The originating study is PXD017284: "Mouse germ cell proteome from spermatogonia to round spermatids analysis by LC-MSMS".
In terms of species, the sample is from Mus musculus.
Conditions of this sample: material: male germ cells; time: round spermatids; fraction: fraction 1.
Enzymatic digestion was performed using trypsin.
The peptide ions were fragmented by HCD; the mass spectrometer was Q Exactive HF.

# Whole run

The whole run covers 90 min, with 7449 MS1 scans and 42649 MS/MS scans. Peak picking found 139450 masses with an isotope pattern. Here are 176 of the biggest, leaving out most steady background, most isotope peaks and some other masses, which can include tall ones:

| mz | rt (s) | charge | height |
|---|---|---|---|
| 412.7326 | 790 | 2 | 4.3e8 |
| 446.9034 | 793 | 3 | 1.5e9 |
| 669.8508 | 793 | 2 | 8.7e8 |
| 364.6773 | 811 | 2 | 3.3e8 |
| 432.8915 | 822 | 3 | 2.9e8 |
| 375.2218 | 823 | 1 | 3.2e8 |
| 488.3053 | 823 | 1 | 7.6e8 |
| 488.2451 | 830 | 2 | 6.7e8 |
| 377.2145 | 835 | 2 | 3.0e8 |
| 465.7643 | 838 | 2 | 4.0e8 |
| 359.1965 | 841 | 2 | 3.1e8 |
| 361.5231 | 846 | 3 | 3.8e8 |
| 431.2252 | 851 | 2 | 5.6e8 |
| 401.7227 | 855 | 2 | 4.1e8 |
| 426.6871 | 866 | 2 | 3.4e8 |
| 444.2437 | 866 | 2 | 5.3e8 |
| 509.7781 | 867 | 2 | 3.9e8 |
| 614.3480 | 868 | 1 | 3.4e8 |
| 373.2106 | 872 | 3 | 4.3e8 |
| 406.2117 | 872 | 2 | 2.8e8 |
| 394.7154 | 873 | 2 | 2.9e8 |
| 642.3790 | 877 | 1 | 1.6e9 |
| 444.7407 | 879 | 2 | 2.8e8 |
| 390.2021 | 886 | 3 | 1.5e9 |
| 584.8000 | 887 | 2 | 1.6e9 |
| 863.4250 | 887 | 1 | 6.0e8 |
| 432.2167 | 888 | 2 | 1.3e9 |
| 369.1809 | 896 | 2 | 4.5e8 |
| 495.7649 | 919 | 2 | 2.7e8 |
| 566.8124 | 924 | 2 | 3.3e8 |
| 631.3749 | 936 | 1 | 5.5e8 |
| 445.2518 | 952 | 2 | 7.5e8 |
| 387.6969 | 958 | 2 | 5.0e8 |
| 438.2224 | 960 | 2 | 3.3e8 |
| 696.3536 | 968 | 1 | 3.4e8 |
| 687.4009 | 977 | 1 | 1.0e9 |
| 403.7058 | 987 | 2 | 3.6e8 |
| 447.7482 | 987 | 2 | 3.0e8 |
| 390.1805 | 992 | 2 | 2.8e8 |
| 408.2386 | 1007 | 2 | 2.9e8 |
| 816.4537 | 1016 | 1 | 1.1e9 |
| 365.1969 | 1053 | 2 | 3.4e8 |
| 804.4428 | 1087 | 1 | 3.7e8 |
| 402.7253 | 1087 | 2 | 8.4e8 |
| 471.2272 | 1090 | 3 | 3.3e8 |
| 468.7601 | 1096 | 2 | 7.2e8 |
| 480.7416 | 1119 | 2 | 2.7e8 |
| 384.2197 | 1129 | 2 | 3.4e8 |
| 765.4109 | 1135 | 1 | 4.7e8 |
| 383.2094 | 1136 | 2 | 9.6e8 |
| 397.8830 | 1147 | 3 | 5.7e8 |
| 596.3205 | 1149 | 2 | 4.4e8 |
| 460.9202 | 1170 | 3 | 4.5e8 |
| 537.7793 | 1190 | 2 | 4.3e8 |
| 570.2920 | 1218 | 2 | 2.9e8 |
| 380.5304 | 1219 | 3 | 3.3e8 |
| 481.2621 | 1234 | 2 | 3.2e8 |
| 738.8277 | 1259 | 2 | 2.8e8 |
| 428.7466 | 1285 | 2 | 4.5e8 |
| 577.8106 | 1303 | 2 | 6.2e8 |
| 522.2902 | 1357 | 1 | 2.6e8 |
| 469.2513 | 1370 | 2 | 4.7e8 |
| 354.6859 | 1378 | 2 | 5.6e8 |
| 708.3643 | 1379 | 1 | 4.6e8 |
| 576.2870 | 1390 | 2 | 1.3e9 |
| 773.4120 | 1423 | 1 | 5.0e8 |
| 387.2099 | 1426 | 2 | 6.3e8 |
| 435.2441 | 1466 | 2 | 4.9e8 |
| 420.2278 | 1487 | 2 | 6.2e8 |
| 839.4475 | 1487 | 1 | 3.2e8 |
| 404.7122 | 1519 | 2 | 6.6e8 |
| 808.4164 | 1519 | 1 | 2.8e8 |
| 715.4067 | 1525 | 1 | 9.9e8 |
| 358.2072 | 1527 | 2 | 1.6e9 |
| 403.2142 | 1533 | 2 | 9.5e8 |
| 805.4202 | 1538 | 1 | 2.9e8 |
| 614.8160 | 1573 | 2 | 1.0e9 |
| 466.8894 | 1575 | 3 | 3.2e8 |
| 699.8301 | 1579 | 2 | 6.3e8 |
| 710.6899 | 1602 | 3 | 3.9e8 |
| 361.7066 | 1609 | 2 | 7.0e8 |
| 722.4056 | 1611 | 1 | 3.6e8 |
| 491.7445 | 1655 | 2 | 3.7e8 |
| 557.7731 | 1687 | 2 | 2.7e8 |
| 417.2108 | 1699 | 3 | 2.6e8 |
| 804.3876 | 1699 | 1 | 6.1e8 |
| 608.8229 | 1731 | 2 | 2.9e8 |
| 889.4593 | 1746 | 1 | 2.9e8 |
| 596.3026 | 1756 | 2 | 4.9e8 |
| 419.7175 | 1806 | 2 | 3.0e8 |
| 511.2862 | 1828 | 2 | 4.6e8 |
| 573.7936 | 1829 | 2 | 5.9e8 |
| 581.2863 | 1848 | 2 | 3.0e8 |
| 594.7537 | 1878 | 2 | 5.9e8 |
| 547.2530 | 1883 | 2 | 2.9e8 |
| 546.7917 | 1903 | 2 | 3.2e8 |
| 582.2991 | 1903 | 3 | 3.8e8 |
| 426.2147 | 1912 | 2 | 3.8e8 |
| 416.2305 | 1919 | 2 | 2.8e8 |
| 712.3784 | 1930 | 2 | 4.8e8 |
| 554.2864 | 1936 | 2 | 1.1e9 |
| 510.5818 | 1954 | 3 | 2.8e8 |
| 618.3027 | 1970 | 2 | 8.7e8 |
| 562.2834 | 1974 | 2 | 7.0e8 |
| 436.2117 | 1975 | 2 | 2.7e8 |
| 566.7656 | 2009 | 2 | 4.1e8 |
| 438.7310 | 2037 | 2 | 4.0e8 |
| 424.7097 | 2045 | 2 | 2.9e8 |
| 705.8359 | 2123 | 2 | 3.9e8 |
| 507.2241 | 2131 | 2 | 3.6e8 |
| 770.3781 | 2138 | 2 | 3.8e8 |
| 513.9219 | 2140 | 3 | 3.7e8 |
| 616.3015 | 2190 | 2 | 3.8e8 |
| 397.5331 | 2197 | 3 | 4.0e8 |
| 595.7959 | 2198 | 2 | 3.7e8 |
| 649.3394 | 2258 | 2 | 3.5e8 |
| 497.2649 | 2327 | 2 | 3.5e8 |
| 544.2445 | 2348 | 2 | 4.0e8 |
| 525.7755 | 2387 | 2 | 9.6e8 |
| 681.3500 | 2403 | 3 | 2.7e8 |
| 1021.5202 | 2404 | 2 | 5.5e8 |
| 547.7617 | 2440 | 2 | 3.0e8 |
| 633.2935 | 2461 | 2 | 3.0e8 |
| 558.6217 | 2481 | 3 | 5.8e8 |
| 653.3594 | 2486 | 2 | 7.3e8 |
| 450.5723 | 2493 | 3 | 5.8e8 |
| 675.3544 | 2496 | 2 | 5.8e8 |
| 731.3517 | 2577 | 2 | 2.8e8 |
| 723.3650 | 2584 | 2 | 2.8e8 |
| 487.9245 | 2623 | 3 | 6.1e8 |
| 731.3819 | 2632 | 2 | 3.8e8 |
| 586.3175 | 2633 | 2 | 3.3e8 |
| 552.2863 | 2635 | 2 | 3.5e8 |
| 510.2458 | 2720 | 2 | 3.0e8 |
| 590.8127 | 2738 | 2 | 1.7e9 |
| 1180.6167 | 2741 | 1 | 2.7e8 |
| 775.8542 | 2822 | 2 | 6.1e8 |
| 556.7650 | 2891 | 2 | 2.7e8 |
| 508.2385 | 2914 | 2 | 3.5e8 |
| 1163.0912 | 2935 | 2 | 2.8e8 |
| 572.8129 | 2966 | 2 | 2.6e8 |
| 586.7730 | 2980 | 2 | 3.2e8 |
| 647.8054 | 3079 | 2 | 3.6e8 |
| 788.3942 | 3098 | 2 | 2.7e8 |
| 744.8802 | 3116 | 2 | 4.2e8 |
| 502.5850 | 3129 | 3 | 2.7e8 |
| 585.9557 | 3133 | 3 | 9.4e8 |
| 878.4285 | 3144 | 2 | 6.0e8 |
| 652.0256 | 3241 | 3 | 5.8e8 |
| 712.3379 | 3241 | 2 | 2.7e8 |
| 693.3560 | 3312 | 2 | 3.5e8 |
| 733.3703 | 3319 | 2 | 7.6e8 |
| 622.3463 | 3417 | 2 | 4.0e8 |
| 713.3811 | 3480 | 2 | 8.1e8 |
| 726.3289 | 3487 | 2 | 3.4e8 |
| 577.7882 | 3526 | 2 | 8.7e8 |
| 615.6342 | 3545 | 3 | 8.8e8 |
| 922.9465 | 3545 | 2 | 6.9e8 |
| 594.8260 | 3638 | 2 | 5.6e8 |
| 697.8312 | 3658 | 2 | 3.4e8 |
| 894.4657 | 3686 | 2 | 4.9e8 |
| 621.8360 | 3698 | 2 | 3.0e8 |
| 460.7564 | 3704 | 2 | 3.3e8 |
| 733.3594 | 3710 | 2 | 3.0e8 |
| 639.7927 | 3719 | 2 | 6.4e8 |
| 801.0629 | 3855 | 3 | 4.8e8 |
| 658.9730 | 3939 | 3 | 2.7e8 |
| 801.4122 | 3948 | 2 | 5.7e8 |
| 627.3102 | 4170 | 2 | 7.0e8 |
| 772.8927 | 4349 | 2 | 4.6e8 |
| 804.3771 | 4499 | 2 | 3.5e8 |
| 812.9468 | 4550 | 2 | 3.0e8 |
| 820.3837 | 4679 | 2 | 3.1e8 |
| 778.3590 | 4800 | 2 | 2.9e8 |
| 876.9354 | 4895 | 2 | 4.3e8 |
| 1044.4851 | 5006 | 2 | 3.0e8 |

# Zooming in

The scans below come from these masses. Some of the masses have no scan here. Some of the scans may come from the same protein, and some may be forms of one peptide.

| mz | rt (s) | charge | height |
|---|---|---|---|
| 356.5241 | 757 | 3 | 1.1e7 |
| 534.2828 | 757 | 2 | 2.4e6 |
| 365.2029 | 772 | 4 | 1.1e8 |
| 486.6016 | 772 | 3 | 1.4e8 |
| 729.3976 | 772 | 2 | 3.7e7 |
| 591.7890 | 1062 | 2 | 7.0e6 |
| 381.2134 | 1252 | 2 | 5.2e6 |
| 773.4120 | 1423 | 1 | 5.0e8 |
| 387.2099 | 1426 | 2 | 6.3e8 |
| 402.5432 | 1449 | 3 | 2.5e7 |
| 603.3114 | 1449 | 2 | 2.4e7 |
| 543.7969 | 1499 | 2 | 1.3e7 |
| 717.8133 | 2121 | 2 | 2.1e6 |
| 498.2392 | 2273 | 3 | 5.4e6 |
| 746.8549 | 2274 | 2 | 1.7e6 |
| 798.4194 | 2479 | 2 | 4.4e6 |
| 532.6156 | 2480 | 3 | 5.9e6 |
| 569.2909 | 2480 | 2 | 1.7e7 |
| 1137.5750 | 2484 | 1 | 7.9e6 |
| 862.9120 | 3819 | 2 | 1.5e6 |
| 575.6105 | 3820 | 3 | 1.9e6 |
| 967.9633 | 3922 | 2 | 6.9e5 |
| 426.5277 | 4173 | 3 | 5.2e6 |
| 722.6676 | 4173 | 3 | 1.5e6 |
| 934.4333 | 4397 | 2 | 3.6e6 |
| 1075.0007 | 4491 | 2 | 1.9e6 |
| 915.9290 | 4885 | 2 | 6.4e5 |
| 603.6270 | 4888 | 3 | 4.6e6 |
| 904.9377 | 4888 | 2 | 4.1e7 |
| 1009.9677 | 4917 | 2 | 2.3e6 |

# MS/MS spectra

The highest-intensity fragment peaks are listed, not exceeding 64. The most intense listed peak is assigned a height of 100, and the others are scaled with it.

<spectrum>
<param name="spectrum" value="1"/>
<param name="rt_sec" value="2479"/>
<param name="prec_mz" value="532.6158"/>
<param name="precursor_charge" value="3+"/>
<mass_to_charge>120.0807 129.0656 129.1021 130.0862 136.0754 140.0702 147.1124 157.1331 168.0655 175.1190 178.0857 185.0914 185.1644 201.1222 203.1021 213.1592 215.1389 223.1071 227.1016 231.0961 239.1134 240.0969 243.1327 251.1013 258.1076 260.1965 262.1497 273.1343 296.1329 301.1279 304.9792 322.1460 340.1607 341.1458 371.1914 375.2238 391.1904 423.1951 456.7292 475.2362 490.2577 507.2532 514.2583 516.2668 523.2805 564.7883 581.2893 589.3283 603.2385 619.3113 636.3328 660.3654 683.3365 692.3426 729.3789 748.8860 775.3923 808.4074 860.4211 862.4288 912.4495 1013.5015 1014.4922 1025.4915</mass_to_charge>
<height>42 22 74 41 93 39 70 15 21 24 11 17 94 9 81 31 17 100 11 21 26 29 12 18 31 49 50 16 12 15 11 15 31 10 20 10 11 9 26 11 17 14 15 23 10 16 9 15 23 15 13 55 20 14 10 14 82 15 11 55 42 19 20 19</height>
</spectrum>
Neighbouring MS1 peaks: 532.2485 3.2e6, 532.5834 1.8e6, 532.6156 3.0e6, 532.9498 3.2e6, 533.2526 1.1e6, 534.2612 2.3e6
Annotation: 175.1190 y1 | 262.1497 y2 | 391.1904 y3 | 490.2577 y4 | 589.3283 y5 | 660.3654 y6 | 775.3923 y7 | 912.4495 y8 | 456.7292 y8^2+ | 1013.5015 y9 | 507.2532 y9^2+ | 692.3426 y12^2+ | 748.8860 y13^2+ | 213.1592 b2 | 619.3113 y11-NH3^2+ | 683.3365 y12-H2O^2+ | 185.1644 a2 | 371.1914 LEQ internal | 423.1951 HN(+0.98)AV internal
Likeliest peptide: VLEQLTHN(+0.98)AVVESR
Estimated confidence: 0.99

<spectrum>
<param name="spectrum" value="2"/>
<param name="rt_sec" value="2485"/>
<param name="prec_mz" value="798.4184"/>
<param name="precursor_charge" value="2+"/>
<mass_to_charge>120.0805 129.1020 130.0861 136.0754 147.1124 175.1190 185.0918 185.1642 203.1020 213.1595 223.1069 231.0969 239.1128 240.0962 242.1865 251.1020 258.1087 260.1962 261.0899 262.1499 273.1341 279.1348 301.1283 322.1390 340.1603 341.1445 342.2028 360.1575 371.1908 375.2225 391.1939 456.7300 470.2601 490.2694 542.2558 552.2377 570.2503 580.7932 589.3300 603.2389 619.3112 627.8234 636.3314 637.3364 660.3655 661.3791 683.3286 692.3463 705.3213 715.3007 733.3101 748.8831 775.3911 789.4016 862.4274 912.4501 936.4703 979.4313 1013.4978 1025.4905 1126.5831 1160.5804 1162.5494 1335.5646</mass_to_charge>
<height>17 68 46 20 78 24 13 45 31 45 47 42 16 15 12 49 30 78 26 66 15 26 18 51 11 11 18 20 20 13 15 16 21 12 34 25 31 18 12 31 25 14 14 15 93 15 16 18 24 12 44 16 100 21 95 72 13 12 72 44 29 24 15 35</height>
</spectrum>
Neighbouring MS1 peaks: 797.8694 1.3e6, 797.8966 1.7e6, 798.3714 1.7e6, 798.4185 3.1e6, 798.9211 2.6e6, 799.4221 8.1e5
Same neutral mass as scan 1, in a different charge state and at about the same time. Recurring here: scan 1's y5, y6, y7, y8, y8^2+, y9, y12^2+ and y13^2+.
Annotation: 175.1190 y1 | 262.1499 y2 | 391.1939 y3 | 589.3300 y5 | 660.3655 y6 | 775.3911 y7 | 912.4501 y8 | 456.7300 y8^2+ | 1013.4978 y9 | 1126.5831 y10 | 627.8234 y11^2+ | 692.3463 y12^2+ | 748.8831 y13^2+ | 213.1595 b2 | 342.2028 b3 | 470.2601 b4 | 936.4703 b8 | 619.3112 y11-NH3^2+ | 185.1642 a2 | 371.1908 LEQ internal
Likeliest peptide: VLEQLTHN(+0.98)AVVESR
Estimated confidence: 0.99

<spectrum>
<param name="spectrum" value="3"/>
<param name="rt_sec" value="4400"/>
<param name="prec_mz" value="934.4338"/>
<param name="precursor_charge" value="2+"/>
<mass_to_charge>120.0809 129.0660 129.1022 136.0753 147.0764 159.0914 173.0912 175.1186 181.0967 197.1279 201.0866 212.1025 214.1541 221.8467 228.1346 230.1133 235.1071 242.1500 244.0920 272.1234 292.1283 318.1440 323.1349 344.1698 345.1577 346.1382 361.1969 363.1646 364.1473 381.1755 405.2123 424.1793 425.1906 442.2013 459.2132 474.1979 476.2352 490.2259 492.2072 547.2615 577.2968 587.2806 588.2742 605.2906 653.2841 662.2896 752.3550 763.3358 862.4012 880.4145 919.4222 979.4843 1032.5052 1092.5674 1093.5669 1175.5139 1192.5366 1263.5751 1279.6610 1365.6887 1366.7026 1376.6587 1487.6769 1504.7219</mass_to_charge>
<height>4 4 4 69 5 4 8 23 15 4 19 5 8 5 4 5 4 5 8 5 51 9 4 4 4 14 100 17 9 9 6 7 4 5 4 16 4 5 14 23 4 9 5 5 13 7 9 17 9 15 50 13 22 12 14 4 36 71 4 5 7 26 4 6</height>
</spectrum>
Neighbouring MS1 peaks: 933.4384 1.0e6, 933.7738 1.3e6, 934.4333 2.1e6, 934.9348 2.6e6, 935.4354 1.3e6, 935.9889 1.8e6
Annotation: 175.1186 y1 | 361.1969 y2 | 547.2615 y4 | 662.2896 y5 | 763.3358 y6 | 862.4012 y7 | 919.4222 y8 | 1032.5052 y9 | 1192.5366 y10 | 1263.5751 y11 | 1376.6587 y12 | 1504.7219 y13 | 201.0866 b2 | 364.1473 b3 | 492.2072 b4 | 605.2906 b5 | 344.1698 y2-NH3 | 1175.5139 y10-NH3 | 1487.6769 y13-NH3 | 346.1382 b3-H2O | 474.1979 b4-H2O | 587.2806 b5-H2O | 173.0912 a2 | 577.2968 a5 | 214.1541 QI-CO internal | 235.1071 AY internal | 242.1500 QI internal | 292.1283 YQ internal | 345.1577 IAC(+57.02) internal | 363.1646 AYQ internal | 405.2123 YQI internal | 136.0753 imm. Y | 159.0914 imm. W
Likeliest peptide: EAYQIAC(+57.02)LGVTDADWR
Estimated confidence: 0.99

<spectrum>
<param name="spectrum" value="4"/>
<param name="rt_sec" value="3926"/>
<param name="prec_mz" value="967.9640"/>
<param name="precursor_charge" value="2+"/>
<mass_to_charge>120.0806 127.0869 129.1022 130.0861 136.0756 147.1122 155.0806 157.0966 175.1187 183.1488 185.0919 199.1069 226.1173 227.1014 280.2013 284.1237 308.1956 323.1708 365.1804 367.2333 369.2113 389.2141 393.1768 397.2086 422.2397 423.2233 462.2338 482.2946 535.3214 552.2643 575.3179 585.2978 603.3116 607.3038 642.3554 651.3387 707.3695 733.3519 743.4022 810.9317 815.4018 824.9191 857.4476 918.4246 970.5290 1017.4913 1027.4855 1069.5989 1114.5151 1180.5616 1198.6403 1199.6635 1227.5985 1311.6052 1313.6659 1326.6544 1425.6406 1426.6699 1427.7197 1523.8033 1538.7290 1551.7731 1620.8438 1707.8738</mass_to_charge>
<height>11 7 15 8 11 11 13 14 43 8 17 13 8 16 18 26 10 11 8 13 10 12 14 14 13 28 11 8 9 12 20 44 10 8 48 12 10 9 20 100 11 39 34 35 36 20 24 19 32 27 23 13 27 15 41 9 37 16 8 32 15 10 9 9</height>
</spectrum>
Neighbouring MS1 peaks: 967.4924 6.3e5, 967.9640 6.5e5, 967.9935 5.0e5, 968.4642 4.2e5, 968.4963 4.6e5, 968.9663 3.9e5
Annotation: 175.1187 y1 | 733.3519 y6 | 1180.5616 y10 | 1311.6052 y11 | 1425.6406 y12 | 1538.7290 y13 | 155.0806 b2 | 284.1237 b3 | 397.2086 b4 | 918.4246 b8 | 1017.4913 b9 | 607.3038 b6-NH3 | 127.0869 a2 | 369.2113 a4 | 136.0756 imm. Y
Likeliest peptide: GPELINMYVGQSEENVR
Estimated confidence: 0.99

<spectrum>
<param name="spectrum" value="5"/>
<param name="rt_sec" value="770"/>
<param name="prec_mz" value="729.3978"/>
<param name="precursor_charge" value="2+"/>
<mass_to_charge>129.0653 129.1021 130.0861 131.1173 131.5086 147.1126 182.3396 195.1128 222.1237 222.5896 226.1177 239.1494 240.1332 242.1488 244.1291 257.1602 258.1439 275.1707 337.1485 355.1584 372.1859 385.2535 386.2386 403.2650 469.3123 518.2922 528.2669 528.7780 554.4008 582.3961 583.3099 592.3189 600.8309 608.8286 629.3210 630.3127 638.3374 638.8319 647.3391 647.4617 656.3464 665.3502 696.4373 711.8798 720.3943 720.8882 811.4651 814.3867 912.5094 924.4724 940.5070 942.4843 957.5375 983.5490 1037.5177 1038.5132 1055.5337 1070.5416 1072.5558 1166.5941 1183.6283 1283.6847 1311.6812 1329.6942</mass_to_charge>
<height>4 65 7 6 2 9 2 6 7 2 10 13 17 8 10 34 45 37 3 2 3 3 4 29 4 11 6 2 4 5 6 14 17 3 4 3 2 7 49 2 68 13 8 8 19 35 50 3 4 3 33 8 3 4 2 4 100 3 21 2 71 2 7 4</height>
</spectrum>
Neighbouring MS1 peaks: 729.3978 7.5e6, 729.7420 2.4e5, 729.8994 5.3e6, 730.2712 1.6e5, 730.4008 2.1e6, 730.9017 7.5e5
Annotation: 147.1126 y1 | 275.1707 y2 | 403.2650 y3 | 518.2922 y4 | 647.3391 y5 | 608.8286 y10^2+ | 242.1488 b2 | 469.3123 b4 | 582.3961 b5 | 696.4373 b6 | 811.4651 b7 | 940.5070 b8 | 1055.5337 b9 | 528.2669 b9^2+ | 1183.6283 b10 | 592.3189 b10^2+ | 1311.6812 b11 | 656.3464 b11^2+ | 129.1021 y1-H2O | 130.0861 y1-NH3 | 257.1602 y2-H2O | 258.1439 y2-NH3 | 385.2535 y3-H2O | 386.2386 y3-NH3 | 629.3210 y5-H2O | 630.3127 y5-NH3 | 1037.5177 b9-H2O | 1038.5132 b9-NH3 | 1166.5941 b10-NH3 | 583.3099 b10-H2O^2+ | 554.4008 a5 | 912.5094 a8 | 1283.6847 a11 | 720.3943 precursor-H2O^2+ | 720.8882 precursor-NH3^2+ | 244.1291 DK internal | 372.1859 DKQ internal
Likeliest peptide: LQGK(+42.05)INDEDKQK
Estimated confidence: 0.85
Alternative assignments: something else [0.15]

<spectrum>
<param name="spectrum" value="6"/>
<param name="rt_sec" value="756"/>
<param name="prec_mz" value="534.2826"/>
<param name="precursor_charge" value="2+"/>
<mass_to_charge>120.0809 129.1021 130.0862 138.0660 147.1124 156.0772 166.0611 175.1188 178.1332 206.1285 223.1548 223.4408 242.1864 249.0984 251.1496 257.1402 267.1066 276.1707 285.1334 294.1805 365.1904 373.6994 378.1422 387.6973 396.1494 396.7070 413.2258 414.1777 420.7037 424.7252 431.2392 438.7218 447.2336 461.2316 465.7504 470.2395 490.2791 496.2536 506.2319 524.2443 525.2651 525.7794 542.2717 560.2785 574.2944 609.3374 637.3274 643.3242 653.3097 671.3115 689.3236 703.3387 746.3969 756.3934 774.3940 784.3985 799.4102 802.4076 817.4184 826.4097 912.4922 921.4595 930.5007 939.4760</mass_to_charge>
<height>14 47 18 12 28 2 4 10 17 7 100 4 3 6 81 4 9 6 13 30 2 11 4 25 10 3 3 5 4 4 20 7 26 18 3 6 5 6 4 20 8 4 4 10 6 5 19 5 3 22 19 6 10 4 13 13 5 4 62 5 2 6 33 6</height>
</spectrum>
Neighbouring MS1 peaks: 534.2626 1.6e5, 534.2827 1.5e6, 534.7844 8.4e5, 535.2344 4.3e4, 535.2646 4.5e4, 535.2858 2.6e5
Annotation: 147.1124 y1 | 294.1805 y2 | 431.2392 y3 | 560.2785 y4 | 689.3236 y5 | 817.4184 y6 | 930.5007 y7 | 465.7504 y7^2+ | 251.1496 b2 | 637.3274 b5 | 774.3940 b6 | 387.6973 b6^2+ | 921.4595 b7 | 461.2316 b7^2+ | 129.1021 y1-H2O | 130.0862 y1-NH3 | 276.1707 y2-H2O | 413.2258 y3-H2O | 542.2717 y4-H2O | 671.3115 y5-H2O | 799.4102 y6-H2O | 912.4922 y7-H2O | 490.2791 b4-H2O | 223.1548 a2 | 609.3374 a5 | 746.3969 a6 | 242.1864 LK internal | 249.0984 EH-H2O internal | 257.1402 HF-CO internal | 267.1066 EH internal | 285.1334 HF internal | 378.1422 EEH-H2O internal | 396.1494 EEH internal | 414.1777 EHF internal | 524.2443 KEEH internal | 120.0809 imm. F
Likeliest peptide: HLKEEHFK
Estimated confidence: 0.99

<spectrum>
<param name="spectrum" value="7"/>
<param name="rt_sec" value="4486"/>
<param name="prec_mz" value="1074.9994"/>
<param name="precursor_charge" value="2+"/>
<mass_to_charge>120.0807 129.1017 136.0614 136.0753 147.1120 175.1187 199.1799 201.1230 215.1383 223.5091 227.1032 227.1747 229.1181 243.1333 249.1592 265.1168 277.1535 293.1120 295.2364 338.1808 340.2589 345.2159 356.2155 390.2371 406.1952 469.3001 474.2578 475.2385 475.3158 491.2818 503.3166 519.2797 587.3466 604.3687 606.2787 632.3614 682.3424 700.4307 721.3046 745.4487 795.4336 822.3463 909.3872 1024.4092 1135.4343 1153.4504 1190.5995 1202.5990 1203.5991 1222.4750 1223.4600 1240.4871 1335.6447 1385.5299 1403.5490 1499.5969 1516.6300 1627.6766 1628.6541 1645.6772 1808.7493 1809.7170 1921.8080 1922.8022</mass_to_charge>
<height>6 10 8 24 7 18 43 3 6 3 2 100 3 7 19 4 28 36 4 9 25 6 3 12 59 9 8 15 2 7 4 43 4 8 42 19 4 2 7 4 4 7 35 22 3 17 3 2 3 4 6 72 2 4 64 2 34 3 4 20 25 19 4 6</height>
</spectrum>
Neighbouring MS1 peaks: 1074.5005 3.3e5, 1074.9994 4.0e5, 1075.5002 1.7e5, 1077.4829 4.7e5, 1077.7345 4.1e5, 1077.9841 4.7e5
Annotation: 175.1187 y1 | 338.1808 y2 | 475.2385 y3 | 606.2787 y4 | 721.3046 y5 | 822.3463 y6 | 909.3872 y7 | 1024.4092 y8 | 1153.4504 y9 | 1240.4871 y10 | 1403.5490 y11 | 1516.6300 y12 | 1645.6772 y13 | 1808.7493 y14 | 1921.8080 y15 | 227.1747 b2 | 340.2589 b3 | 503.3166 b4 | 632.3614 b5 | 745.4487 b6 | 1135.4343 y9-H2O | 1222.4750 y10-H2O | 1223.4600 y10-NH3 | 1385.5299 y11-H2O | 1499.5969 y12-NH3 | 1627.6766 y13-H2O | 1628.6541 y13-NH3 | 199.1799 a2 | 604.3687 a5 | 215.1383 EL-CO internal | 243.1333 EL internal | 249.1592 IY-CO internal | 265.1168 YE-CO internal | 277.1535 IY internal | 293.1120 YE internal | 390.2371 LIY internal | 406.1952 IYE internal | 519.2797 LIYE internal | 136.0753 imm. Y | 1922.8022 y15 isotope
Likeliest peptide: ILIYELYSEDSTDMHYR via the M+1 peak
Estimated confidence: 0.99

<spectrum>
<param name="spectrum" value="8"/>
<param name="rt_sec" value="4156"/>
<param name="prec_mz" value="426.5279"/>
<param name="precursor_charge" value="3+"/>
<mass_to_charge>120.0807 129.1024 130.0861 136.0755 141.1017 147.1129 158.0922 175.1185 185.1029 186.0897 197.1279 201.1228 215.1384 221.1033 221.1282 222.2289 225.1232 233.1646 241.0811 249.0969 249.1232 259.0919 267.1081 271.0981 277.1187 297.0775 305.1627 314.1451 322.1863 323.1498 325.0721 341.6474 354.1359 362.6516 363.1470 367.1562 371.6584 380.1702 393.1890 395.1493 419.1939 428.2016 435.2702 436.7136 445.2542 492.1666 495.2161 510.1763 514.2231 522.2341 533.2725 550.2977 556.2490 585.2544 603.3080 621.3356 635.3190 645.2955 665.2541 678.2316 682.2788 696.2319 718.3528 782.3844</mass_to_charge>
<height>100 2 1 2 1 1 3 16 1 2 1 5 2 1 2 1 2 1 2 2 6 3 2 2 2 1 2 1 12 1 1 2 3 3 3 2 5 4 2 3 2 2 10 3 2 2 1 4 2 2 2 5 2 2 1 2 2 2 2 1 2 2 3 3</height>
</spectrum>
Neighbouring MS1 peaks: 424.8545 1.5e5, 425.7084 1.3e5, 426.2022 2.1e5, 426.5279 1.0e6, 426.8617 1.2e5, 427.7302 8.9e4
Annotation: 175.1185 y1 | 322.1863 y2 | 435.2702 y3 | 645.2955 y5 | 323.1498 y5^2+ | 380.1702 y6^2+ | 436.7136 y7^2+ | 277.1187 b2 | 158.0922 y1-NH3 | 305.1627 y2-NH3 | 556.2490 y4-H2O | 314.1451 y5-H2O^2+ | 371.6584 y6-NH3^2+ | 428.2016 y7-NH3^2+ | 249.1232 a2 | 241.0811 EE-H2O internal | 259.0919 EE internal | 325.0721 NAD(+23.96) internal | 120.0807 imm. F
Likeliest peptide: FEELNADLFR + an aluminium ion in place of three protons (+23.958 Da) (site open)
Estimated confidence: 0.90

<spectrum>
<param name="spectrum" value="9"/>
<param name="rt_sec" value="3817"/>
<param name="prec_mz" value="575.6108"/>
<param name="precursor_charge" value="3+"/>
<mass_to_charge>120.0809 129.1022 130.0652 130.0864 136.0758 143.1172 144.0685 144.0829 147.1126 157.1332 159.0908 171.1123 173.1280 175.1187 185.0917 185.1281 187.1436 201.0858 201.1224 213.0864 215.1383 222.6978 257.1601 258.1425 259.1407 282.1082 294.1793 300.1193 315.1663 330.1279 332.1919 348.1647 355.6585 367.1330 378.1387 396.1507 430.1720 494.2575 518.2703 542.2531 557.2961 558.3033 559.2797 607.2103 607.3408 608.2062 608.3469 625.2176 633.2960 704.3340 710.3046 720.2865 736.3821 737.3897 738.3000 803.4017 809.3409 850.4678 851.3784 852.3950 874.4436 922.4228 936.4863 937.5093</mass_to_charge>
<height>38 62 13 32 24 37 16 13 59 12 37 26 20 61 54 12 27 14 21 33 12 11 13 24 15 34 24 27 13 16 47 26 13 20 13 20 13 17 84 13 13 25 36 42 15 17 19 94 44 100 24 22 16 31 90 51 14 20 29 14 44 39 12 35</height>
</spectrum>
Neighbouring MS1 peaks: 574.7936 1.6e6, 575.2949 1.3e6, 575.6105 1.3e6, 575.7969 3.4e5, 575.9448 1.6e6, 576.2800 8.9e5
Annotation: 147.1126 y1 | 332.1919 y3 | 518.2703 y4 | 633.2960 y5 | 704.3340 y6 | 803.4017 y7 | 874.4436 y8 | 494.2575 y9^2+ | 396.1507 b3 | 625.2176 b5 | 738.3000 b6 | 851.3784 b7 | 922.4228 b8 | 129.1022 y1-H2O | 130.0864 y1-NH3 | 257.1601 y2-H2O | 258.1425 y2-NH3 | 315.1663 y3-NH3 | 378.1387 b3-H2O | 607.2103 b5-H2O | 720.2865 b6-H2O | 710.3046 a6 | 143.1172 AV-CO internal | 157.1332 LA-CO internal | 171.1123 AV internal | 185.1281 LA internal | 367.1330 HND internal | 430.1720 ADWG internal | 159.0908 imm. W
Likeliest peptide: EEHNDILAVADWGQK
Estimated confidence: 0.99

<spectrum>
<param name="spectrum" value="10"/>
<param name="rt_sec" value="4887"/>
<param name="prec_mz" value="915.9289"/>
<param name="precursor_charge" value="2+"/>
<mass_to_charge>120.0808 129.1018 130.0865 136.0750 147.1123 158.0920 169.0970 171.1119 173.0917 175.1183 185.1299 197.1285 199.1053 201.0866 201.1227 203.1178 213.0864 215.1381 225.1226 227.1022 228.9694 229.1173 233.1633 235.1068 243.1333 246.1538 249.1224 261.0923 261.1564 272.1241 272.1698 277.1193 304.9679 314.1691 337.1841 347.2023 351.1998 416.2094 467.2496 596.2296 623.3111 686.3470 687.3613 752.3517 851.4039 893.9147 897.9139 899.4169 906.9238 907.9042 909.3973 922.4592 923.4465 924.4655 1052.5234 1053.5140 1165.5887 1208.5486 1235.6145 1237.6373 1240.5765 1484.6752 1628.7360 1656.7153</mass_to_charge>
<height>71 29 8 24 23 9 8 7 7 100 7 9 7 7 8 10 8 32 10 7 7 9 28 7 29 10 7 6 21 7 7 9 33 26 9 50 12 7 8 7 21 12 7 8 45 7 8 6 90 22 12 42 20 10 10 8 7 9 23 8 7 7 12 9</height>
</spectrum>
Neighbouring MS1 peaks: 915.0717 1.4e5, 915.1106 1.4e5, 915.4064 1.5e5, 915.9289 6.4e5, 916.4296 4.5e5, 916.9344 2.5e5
Annotation: 175.1183 y1 | 246.1538 y2 | 347.2023 y3 | 623.3111 y5 | 752.3517 y6 | 922.4592 y8 | 1235.6145 y11 | 851.4039 y15^2+ | 243.1333 b2 | 314.1691 b3 | 596.2296 b5 | 909.3973 b8 | 1208.5486 b11 | 1484.6752 b13 | 1656.7153 b15 | 158.0920 y1-NH3 | 225.1226 b2-H2O | 215.1381 a2 | 1628.7360 a15 | 906.9238 precursor-H2O^2+ | 171.1119 GL internal | 173.0917 TA internal | 120.0808 imm. F
Likeliest peptide: ELAMEALEGLEFETAR with a sodium ion in place of a proton (+21.982 Da) (unlocalised)
Estimated confidence: 0.90

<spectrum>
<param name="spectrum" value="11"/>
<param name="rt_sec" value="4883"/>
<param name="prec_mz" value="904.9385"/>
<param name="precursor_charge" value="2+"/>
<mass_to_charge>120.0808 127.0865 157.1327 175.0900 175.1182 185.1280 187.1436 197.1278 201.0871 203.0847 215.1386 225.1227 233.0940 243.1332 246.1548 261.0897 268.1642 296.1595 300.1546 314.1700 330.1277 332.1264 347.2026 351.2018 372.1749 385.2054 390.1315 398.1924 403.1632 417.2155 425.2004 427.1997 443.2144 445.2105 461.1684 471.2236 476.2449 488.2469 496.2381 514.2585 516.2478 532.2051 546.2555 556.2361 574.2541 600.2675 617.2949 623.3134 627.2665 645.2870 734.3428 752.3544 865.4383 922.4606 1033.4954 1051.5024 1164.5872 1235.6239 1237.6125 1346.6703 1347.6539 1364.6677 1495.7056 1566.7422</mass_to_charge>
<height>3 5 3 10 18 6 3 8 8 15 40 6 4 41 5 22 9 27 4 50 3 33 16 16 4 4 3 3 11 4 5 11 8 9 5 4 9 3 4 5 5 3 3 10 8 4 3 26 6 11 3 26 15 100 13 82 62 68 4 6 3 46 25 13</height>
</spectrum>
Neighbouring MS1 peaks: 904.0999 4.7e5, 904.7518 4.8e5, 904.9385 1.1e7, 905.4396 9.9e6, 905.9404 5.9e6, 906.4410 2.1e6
Relative to scan 10, the neutral mass is about 21.98 Da lighter. Recurring here: scan 10's b3, y1, y2, y3, y5, y6, y8 and y11. Moved by the same mass: scan 10's b5 to 574.2541.
Annotation: 175.1182 y1 | 246.1548 y2 | 347.2026 y3 | 476.2449 y4 | 623.3134 y5 | 752.3544 y6 | 865.4383 y7 | 922.4606 y8 | 1051.5024 y9 | 1164.5872 y10 | 1235.6239 y11 | 1364.6677 y12 | 1495.7056 y13 | 1566.7422 y14 | 243.1332 b2 | 314.1700 b3 | 445.2105 b4 | 574.2541 b5 | 645.2870 b6 | 734.3428 y6-H2O | 1033.4954 y9-H2O | 225.1227 b2-H2O | 296.1595 b3-H2O | 427.1997 b4-H2O | 556.2361 b5-H2O | 215.1386 a2 | 417.2155 a4 | 546.2555 a5 | 617.2949 a6 | 157.1327 LA-CO internal | 175.0900 AM-CO internal | 185.1280 LA internal | 201.0871 EA internal | 203.0847 AM internal | 233.0940 ME-CO internal | 261.0897 ME internal | 300.1546 LEG internal | 332.1264 AME internal | 403.1632 AMEA internal | 443.2144 EALE internal | 120.0808 imm. F
Likeliest peptide: ELAMEALEGLEFETAR
Estimated confidence: 0.99

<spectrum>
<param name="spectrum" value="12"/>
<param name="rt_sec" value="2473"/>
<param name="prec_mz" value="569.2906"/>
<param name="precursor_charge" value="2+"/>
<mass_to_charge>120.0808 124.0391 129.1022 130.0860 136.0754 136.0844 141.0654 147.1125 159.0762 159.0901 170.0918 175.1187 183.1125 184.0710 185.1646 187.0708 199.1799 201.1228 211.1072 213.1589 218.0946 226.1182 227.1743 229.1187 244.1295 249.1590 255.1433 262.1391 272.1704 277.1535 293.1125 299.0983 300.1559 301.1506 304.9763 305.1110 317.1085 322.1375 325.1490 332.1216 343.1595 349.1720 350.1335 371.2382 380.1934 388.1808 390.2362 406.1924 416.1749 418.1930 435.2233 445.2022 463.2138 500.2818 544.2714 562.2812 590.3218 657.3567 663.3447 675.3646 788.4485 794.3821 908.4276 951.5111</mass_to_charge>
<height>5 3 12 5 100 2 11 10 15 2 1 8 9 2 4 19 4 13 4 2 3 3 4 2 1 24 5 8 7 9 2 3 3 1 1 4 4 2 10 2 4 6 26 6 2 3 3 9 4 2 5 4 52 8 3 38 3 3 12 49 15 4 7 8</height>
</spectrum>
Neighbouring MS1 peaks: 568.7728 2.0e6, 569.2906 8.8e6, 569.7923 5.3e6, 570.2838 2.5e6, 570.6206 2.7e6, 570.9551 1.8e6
Annotation: 147.1125 y1 | 262.1391 y2 | 349.1720 y3 | 406.1924 y4 | 562.2812 y6 | 788.4485 y8 | 951.5111 y9 | 187.0708 b2 | 350.1335 b3 | 463.2138 b4 | 675.3646 b6 | 129.1022 y1-H2O | 130.0860 y1-NH3 | 244.1295 y2-H2O | 388.1808 y4-H2O | 544.2714 y6-H2O | 332.1216 b3-H2O | 445.2022 b4-H2O | 657.3567 b6-H2O | 159.0762 a2 | 322.1375 a3 | 435.2233 a4 | 185.1646 LV-CO internal | 199.1799 IL-CO internal | 213.1589 LV internal | 227.1743 IL internal | 249.1590 YI-CO internal | 277.1535 YI internal | 293.1125 EY internal | 301.1506 VGGS internal | 317.1085 GGSD internal | 390.2362 YIL internal | 136.0754 imm. Y
Likeliest peptide: GEYILVGGSDK
Estimated confidence: 0.99

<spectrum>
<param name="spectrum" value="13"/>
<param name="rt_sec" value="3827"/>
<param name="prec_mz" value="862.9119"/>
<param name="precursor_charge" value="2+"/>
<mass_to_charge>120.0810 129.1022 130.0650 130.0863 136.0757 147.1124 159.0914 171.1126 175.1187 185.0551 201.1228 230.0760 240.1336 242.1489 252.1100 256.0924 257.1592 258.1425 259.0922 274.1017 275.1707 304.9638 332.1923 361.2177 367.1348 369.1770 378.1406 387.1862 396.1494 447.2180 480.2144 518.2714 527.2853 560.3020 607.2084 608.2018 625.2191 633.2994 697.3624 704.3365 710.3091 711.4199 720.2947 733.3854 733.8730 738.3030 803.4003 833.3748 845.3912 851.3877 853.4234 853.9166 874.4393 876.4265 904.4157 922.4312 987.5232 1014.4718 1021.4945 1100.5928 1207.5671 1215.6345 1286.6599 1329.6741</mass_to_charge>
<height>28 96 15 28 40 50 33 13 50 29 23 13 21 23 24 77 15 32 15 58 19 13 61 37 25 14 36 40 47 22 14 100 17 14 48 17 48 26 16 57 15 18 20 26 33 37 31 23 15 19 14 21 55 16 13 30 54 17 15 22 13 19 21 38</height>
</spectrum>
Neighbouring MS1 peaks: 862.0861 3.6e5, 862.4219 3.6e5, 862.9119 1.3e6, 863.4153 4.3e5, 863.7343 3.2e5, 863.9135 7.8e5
The same neutral mass as scan 9, at another charge and at about the same time. Shared peaks include scan 9's b8, y1, y3, y4, y5, y6, y7 and y8.
Annotation: 147.1124 y1 | 275.1707 y2 | 332.1923 y3 | 518.2714 y4 | 633.2994 y5 | 704.3365 y6 | 803.4003 y7 | 874.4393 y8 | 987.5232 y9 | 1215.6345 y11 | 1329.6741 y12 | 733.8730 y13^2+ | 259.0922 b2 | 396.1494 b3 | 625.2191 b5 | 738.3030 b6 | 851.3877 b7 | 922.4312 b8 | 1021.4945 b9 | 1207.5671 b11 | 129.1022 y1-H2O | 130.0863 y1-NH3 | 257.1592 y2-H2O | 258.1425 y2-NH3 | 378.1406 b3-H2O | 607.2084 b5-H2O | 720.2947 b6-H2O | 833.3748 b7-H2O | 904.4157 b8-H2O | 710.3091 a6 | 853.9166 precursor-H2O^2+ | 171.1126 AV internal | 230.0760 ND internal | 242.1489 AVA internal | 252.1100 HN internal | 367.1348 HND internal | 159.0914 imm. W
Likeliest peptide: EEHNDILAVADWGQK
Estimated confidence: 0.99

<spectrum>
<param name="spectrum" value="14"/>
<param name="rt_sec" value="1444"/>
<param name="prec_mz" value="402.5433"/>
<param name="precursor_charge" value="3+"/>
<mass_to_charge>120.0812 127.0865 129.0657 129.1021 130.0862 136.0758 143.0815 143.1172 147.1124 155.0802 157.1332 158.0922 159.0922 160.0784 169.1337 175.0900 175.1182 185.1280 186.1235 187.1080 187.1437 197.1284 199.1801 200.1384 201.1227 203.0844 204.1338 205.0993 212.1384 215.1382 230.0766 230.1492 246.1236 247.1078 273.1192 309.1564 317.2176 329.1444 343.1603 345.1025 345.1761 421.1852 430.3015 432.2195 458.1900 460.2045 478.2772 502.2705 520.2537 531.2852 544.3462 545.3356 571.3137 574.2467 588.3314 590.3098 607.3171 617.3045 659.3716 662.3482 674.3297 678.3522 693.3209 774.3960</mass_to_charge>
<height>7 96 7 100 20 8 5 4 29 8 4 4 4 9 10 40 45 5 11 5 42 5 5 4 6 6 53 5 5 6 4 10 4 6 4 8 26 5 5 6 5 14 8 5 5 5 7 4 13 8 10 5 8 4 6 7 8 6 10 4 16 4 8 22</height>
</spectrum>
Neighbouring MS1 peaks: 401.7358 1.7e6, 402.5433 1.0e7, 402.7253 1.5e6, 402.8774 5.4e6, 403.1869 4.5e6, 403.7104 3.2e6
Annotation: 147.1124 y1 | 204.1338 y2 | 317.2176 y3 | 430.3015 y4 | 544.3462 y5 | 659.3716 y6 | 774.3960 y7 | 502.2705 y9^2+ | 203.0844 b2 | 129.1021 y1-H2O | 130.0862 y1-NH3 | 186.1235 y2-H2O | 187.1080 y2-NH3 | 175.0900 a2 | 343.1603 N(+0.98)NL internal | 345.1025 DN(+0.98)N internal | 345.1761 TKD internal | 458.1900 DN(+0.98)NL internal | 460.2045 TKDN(+0.98) internal
Likeliest peptide: AMTKDN(+0.98)NLLGK
Estimated confidence: 0.65
Alternative assignments: AMTKDNN(+0.98)LLGK [0.35]

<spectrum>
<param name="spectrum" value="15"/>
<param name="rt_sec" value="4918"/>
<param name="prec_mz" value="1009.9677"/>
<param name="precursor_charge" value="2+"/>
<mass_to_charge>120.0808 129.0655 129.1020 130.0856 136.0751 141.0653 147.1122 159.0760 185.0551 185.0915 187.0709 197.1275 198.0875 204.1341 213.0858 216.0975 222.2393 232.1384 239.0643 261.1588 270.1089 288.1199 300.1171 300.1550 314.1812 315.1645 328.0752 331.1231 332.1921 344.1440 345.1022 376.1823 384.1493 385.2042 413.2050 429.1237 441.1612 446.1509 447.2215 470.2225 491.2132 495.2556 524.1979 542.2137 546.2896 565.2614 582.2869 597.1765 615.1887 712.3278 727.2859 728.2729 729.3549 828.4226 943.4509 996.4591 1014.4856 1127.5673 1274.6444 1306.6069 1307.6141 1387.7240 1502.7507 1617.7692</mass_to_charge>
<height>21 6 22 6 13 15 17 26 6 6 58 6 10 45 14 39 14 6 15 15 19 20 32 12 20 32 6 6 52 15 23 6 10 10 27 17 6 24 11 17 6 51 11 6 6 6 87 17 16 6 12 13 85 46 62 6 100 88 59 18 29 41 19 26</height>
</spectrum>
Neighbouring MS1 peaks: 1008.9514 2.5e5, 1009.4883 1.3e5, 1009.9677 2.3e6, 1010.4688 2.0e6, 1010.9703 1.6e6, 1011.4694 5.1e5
Annotation: 147.1122 y1 | 204.1341 y2 | 332.1921 y3 | 495.2556 y4 | 582.2869 y5 | 729.3549 y6 | 828.4226 y7 | 943.4509 y8 | 1014.4856 y9 | 1127.5673 y10 | 1274.6444 y11 | 1387.7240 y12 | 1502.7507 y13 | 1617.7692 y14 | 187.0709 b2 | 288.1199 b3 | 129.1020 y1-H2O | 130.0856 y1-NH3 | 314.1812 y3-H2O | 315.1645 y3-NH3 | 565.2614 y5-NH3 | 712.3278 y6-NH3 | 270.1089 b3-H2O | 384.1493 b4-H2O | 615.1887 b6-NH3 | 727.2859 b7-H2O | 728.2729 b7-NH3 | 159.0760 a2 | 198.0875 TN-H2O internal | 216.0975 TN internal | 261.1588 LF internal | 300.1550 LAD internal | 331.1231 TNN(+0.98) internal | 344.1440 N(+0.98)DL internal | 345.1022 NN(+0.98)D internal | 446.1509 TNN(+0.98)D internal | 447.2215 FLAD internal | 491.2132 N(+0.98)DLF internal | 120.0808 imm. F | 136.0751 imm. Y
Likeliest peptide: GETNN(+0.98)DLFLADVFSYQGK
Estimated confidence: 0.95

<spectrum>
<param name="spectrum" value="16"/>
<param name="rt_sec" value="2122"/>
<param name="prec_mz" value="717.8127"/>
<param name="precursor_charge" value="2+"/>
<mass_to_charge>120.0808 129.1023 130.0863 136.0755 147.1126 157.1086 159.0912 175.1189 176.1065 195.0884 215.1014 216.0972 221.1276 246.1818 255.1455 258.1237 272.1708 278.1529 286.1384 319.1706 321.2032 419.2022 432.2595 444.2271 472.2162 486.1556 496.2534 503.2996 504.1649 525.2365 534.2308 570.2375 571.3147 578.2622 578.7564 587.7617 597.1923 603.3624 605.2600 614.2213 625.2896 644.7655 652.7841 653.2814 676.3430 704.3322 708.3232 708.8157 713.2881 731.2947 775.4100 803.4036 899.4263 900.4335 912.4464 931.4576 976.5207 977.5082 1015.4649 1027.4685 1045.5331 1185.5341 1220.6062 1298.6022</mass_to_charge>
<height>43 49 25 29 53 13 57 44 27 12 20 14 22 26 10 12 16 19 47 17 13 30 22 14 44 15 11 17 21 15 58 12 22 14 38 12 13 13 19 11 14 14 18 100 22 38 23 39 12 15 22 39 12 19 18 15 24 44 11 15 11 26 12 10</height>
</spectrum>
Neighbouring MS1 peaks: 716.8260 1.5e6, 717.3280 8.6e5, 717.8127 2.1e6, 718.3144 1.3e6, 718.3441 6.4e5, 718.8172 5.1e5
Annotation: 147.1126 y1 | 278.1529 y2 | 504.1649 y4 | 731.2947 y6 | 419.2022 b3 | 534.2308 b4 | 605.2600 b5 | 704.3322 b6 | 803.4036 b7 | 931.4576 b8 | 644.7655 b11^2+ | 129.1023 y1-H2O | 130.0863 y1-NH3 | 486.1556 y4-H2O | 614.2213 y5-H2O | 713.2881 y6-H2O | 570.2375 b10-H2O^2+ | 676.3430 a6 | 775.4100 a7 | 708.8157 precursor-H2O^2+ | 286.1384 DAV internal | 120.0808 imm. F
Likeliest peptide: RFDDAVVQSDMK and an aluminium ion in place of three protons (+23.958 Da), position not fixed by the fragments
Estimated confidence: 0.90

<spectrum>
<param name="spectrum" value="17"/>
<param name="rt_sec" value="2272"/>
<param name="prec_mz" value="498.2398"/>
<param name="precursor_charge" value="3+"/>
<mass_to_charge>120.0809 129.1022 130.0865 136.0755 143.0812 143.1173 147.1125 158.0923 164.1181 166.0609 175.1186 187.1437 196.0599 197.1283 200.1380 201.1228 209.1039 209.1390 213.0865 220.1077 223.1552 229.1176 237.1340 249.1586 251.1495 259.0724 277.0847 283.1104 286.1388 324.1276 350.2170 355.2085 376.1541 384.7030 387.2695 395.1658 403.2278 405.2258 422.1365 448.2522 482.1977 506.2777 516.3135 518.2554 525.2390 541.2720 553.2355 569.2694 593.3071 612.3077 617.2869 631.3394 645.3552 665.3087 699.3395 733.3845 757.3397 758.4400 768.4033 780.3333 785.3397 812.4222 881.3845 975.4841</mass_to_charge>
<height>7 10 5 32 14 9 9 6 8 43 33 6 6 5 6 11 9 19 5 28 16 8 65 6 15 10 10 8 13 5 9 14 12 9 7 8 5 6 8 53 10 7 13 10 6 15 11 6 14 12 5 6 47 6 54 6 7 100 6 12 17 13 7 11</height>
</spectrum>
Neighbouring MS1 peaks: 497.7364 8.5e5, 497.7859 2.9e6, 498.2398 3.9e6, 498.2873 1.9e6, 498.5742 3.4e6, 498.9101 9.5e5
Annotation: 147.1125 y1 | 355.2085 y3 | 541.2720 y5 | 612.3077 y6 | 699.3395 y7 | 812.4222 y8 | 975.4841 y9 | 143.0812 b2 | 129.1022 y1-H2O | 130.0865 y1-NH3 | 200.1380 y2-H2O | 201.1228 y2-NH3 | 617.2869 b6-CH4SO | 324.1276 GEH internal | 376.1541 VEM(+15.99) internal | 395.1658 AGEH internal | 136.0755 imm. Y
Likeliest peptide: AAVEM(+15.99)YISAGEHAK
Estimated confidence: 0.99
Probably co-isolated: VHLEEVLR (2+), giving 175.1186 y1 | 237.1340 b2 | 350.2170 b3 | 387.2695 y3 | 516.3135 y4 | 645.3552 y5 | 758.4400 y6

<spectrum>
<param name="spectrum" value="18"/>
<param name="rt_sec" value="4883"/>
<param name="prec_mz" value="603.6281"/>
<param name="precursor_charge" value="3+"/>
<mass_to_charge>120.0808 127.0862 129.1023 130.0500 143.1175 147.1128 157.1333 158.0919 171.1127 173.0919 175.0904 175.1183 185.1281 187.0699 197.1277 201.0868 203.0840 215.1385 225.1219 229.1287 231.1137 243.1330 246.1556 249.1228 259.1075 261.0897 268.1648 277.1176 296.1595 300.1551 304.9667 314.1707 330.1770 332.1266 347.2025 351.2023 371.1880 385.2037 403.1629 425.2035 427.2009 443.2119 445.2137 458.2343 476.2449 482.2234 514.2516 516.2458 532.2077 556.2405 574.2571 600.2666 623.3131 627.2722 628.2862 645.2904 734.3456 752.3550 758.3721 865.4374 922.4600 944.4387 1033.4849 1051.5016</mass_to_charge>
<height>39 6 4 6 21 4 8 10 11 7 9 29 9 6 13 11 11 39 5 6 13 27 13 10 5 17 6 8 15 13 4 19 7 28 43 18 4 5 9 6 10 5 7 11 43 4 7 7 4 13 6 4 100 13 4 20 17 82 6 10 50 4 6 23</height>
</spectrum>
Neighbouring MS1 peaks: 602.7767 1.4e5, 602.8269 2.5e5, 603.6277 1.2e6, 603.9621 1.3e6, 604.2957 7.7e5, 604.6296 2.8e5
Same neutral mass as scan 11, in a different charge state and at about the same time. Recurring here: that scan's y2, y3, y4, y5, y6, y7, y8 and y9.
Annotation: 175.1183 y1 | 246.1556 y2 | 347.2025 y3 | 476.2449 y4 | 623.3131 y5 | 752.3550 y6 | 865.4374 y7 | 922.4600 y8 | 1051.5016 y9 | 243.1330 b2 | 314.1707 b3 | 445.2137 b4 | 574.2571 b5 | 645.2904 b6 | 758.3721 b7 | 944.4387 b9 | 158.0919 y1-NH3 | 229.1287 y2-NH3 | 330.1770 y3-NH3 | 458.2343 y4-H2O | 734.3456 y6-H2O | 1033.4849 y9-H2O | 225.1219 b2-H2O | 296.1595 b3-H2O | 427.2009 b4-H2O | 556.2405 b5-H2O | 627.2722 b6-H2O | 215.1385 a2 | 143.1175 GL-CO internal | 157.1333 LA-CO internal | 171.1127 GL internal | 173.0919 TA internal | 175.0904 AM-CO internal | 185.1281 LA internal | 187.0699 EG internal | 201.0868 EA internal | 203.0840 AM internal | 249.1228 EF-CO internal | 259.1075 EF-H2O internal | 261.0897 ME internal | 277.1176 EF internal | 300.1551 LEG internal | 332.1266 AME internal | 403.1629 AMEA internal | 443.2119 EALE internal | 120.0808 imm. F
Likeliest peptide: ELAMEALEGLEFETAR
Estimated confidence: 0.99

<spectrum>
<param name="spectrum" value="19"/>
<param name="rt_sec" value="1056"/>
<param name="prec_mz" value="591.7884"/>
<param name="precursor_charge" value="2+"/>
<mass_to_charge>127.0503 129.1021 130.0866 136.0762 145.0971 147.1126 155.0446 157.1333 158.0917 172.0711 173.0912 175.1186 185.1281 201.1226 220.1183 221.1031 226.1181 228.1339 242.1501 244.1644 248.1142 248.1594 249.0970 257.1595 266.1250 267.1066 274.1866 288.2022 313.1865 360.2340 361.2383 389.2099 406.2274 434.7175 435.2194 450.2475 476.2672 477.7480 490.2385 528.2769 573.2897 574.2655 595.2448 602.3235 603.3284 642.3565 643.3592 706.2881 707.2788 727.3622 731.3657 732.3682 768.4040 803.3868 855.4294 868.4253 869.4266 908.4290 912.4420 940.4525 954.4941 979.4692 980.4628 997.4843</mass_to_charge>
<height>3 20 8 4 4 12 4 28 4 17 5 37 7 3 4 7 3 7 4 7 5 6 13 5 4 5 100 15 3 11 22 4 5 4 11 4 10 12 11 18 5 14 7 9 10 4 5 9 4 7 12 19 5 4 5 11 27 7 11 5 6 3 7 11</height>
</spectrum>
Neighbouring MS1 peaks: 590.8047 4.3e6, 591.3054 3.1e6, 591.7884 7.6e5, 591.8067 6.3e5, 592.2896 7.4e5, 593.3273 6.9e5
Annotation: 147.1126 y1 | 248.1594 y2 | 406.2274 y4 | 727.3622 y7 | 855.4294 y8 | 912.4420 y9 | 172.0711 b2 | 129.1021 y1-H2O | 130.0866 y1-NH3 | 155.0446 b2-NH3 | 136.0762 imm. Y
Likeliest peptide: GNVGQSAYSATK
Estimated confidence: 0.90

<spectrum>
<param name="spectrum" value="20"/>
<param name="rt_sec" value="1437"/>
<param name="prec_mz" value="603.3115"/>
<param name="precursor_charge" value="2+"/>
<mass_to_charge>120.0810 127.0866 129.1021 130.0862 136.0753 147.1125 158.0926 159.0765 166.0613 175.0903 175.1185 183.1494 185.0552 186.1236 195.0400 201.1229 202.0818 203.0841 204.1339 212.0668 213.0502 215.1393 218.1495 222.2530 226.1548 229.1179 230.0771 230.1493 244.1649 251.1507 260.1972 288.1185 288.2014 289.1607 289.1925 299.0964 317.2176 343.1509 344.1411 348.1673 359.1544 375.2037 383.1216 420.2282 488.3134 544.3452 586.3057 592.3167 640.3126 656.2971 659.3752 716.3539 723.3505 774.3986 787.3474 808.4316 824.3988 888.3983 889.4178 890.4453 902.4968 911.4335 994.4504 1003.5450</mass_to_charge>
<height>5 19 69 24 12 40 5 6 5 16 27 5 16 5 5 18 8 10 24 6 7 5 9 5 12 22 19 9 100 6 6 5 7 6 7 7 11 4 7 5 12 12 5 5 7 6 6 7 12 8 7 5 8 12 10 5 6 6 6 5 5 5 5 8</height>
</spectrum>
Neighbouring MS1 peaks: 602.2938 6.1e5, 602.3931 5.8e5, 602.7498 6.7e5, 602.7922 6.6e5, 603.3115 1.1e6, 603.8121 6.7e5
Annotation: 147.1125 y1 | 204.1339 y2 | 317.2176 y3 | 544.3452 y5 | 659.3752 y6 | 774.3986 y7 | 902.4968 y8 | 1003.5450 y9 | 203.0841 b2 | 889.4178 b8 | 129.1021 y1-H2O | 130.0862 y1-NH3 | 186.1236 y2-H2O | 175.0903 a2 | 359.1544 KDN(+0.98) internal
Likeliest peptide: AMTKDN(+0.98)NLLGK
Estimated confidence: 0.95

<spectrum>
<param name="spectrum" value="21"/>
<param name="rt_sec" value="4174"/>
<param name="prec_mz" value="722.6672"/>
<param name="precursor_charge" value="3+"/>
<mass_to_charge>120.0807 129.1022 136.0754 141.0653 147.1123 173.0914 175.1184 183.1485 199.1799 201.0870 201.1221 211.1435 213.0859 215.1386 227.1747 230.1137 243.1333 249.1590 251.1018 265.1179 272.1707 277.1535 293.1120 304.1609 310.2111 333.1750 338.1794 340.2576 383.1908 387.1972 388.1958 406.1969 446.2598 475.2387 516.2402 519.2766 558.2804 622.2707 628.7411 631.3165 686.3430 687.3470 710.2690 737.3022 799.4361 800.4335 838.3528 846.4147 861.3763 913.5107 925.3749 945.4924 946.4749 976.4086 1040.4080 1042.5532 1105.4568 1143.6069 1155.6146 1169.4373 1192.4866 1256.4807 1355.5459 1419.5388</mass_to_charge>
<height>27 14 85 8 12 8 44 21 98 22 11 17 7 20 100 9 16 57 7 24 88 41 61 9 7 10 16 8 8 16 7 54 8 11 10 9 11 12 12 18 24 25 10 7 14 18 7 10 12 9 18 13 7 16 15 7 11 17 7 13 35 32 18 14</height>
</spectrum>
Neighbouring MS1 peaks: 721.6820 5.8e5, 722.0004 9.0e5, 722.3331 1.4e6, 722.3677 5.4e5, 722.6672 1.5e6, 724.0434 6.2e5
Annotation: 175.1184 y1 | 338.1794 y2 | 475.2387 y3 | 622.2707 y4 | 737.3022 y5 | 838.3528 y6 | 925.3749 y7 | 1040.4080 y8 | 1169.4373 y9 | 1256.4807 y10 | 628.7411 y10^2+ | 1419.5388 y11 | 710.2690 y11^2+ | 227.1747 b2 | 340.2576 b3 | 861.3763 y7-CH4SO | 976.4086 y8-CH4SO | 1192.4866 y10-CH4SO | 1355.5459 y11-CH4SO | 199.1799 a2 | 406.1969 IYE internal | 519.2766 LIYE internal | 136.0754 imm. Y
Likeliest peptide: ILIYELYSEDSTDM(+15.99)HYR via the M+2 peak
Estimated confidence: 0.99

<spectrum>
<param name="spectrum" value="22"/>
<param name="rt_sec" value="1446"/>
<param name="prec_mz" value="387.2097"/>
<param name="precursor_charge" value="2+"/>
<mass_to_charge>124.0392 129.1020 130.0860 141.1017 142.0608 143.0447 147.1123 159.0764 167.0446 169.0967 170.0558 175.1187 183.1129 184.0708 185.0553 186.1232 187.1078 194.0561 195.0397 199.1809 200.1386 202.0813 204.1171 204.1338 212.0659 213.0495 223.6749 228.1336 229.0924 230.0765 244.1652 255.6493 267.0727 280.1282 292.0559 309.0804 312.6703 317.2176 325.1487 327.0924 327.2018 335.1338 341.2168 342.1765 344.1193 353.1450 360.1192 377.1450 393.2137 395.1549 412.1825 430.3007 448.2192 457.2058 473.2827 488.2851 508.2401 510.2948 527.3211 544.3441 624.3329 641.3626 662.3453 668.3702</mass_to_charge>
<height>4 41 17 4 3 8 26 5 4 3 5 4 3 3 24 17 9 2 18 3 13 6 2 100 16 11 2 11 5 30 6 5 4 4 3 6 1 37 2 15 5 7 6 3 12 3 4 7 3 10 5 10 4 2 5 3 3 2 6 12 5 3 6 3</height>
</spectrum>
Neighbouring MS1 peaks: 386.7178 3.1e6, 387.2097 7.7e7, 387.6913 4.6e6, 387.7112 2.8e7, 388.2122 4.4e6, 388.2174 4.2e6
Relative to scan 20, this peptide measures about 432.20 Da lighter. The peaks in common include scan 20's y1, y2, y3 and y5. Moved by the same mass: scan 20's b8 to 457.2058 (b4 here).
Annotation: 147.1123 y1 | 204.1338 y2 | 317.2176 y3 | 430.3007 y4 | 544.3441 y5 | 230.0765 b2 | 344.1193 b3 | 457.2058 b4 | 129.1020 y1-H2O | 130.0860 y1-NH3 | 186.1232 y2-H2O | 187.1078 y2-NH3 | 527.3211 y5-NH3 | 641.3626 y6-NH3 | 212.0659 b2-H2O | 213.0495 b2-NH3 | 327.0924 b3-NH3 | 202.0813 a2 | 200.1386 NL-CO internal | 228.1336 NL internal | 229.0924 NN internal | 341.2168 NLL internal | 342.1765 NNL internal
Likeliest peptide: DNNLLGK
Estimated confidence: 0.99

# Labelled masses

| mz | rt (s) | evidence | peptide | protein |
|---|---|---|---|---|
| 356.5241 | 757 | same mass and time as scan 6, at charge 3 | HLKEEHFK | Cbr4 |
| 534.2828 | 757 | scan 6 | HLKEEHFK | Cbr4 |
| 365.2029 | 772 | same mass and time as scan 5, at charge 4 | LQGK(+42.05)INDEDKQK | Hspa8 |
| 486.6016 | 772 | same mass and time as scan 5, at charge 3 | LQGK(+42.05)INDEDKQK | Hspa8 |
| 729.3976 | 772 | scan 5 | LQGK(+42.05)INDEDKQK | Hspa8 |
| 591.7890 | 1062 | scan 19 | GNVGQSAYSATK | Cbr4 |
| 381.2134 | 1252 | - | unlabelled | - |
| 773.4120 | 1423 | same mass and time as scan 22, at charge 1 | DNNLLGK | Hspa8 (or a close relative) |
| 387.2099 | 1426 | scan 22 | DNNLLGK | Hspa8 (or a close relative) |
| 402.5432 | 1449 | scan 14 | AMTKDN(+0.98)NLLGK (site uncertain) | Hspa8 (or a close relative) |
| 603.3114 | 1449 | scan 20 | AMTKDN(+0.98)NLLGK | Hspa8 (or a close relative) |
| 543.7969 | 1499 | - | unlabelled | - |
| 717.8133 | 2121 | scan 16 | RFDDAVVQSDMK and an aluminium ion in place of three protons (+23.958 Da), position not fixed by the fragments | Hspa8 |
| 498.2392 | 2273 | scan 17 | AAVEM(+15.99)YISAGEHAK | Ift122 |
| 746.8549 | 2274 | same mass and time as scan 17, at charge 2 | AAVEM(+15.99)YISAGEHAK | Ift122 |
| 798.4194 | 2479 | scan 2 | VLEQLTHN(+0.98)AVVESR | Ift122 |
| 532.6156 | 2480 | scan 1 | VLEQLTHN(+0.98)AVVESR | Ift122 |
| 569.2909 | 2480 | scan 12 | GEYILVGGSDK | Ift122 |
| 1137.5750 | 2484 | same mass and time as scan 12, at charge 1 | GEYILVGGSDK | Ift122 |
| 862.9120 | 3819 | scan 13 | EEHNDILAVADWGQK | Ift122 |
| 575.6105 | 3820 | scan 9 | EEHNDILAVADWGQK | Ift122 |
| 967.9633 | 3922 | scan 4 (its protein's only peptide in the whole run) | GPELINMYVGQSEENVR | Pex6 (rests on one peptide) |
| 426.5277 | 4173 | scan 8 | FEELNADLFR and an aluminium ion in place of three protons (+23.958 Da), position not fixed by the fragments | Hspa8 (or a close relative) |
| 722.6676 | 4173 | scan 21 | ILIYELYSEDSTDM(+15.99)HYR via the M+2 peak | Ift122 |
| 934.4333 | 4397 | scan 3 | EAYQIAC(+57.02)LGVTDADWR | Ift122 |
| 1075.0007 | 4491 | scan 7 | ILIYELYSEDSTDMHYR via the M+1 peak | Ift122 |
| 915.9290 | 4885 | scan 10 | ELAMEALEGLEFETAR plus a sodium ion in place of a proton (+21.982 Da), site not determined | Ift122 |
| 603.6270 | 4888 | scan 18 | ELAMEALEGLEFETAR | Ift122 |
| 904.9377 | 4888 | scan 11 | ELAMEALEGLEFETAR | Ift122 |
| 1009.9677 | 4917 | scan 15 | GETNN(+0.98)DLFLADVFSYQGK | Ift122 |

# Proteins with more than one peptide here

- Scans 1, 2, 3, 7, 9, 10, 11, 12, 13, 15, 17, 18 and 21: 8 peptides of Intraflagellar transport protein 122 homolog (Ift122, Q6NWV3). These scans cover residues 189-203, 233-243, 350-366, 573-604, 629-646, 707-720 and 838-851 of its 1182 residues.
- Scans 5, 8, 14, 16, 20 and 22: 5 peptides of Heat shock cognate 71 kDa protein (Hspa8, P63017). These scans cover residues 77-88, 302-311, 448-458 and 558-569 of its 646 residues. 3 of the peptides could also come from a close relative.
- Scans 6 and 19: 2 peptides of 3-oxoacyl-[acyl-carrier-protein] reductase (Cbr4, Q91VT4). These scans cover residues 140-151 and 187-194 of its 236 residues.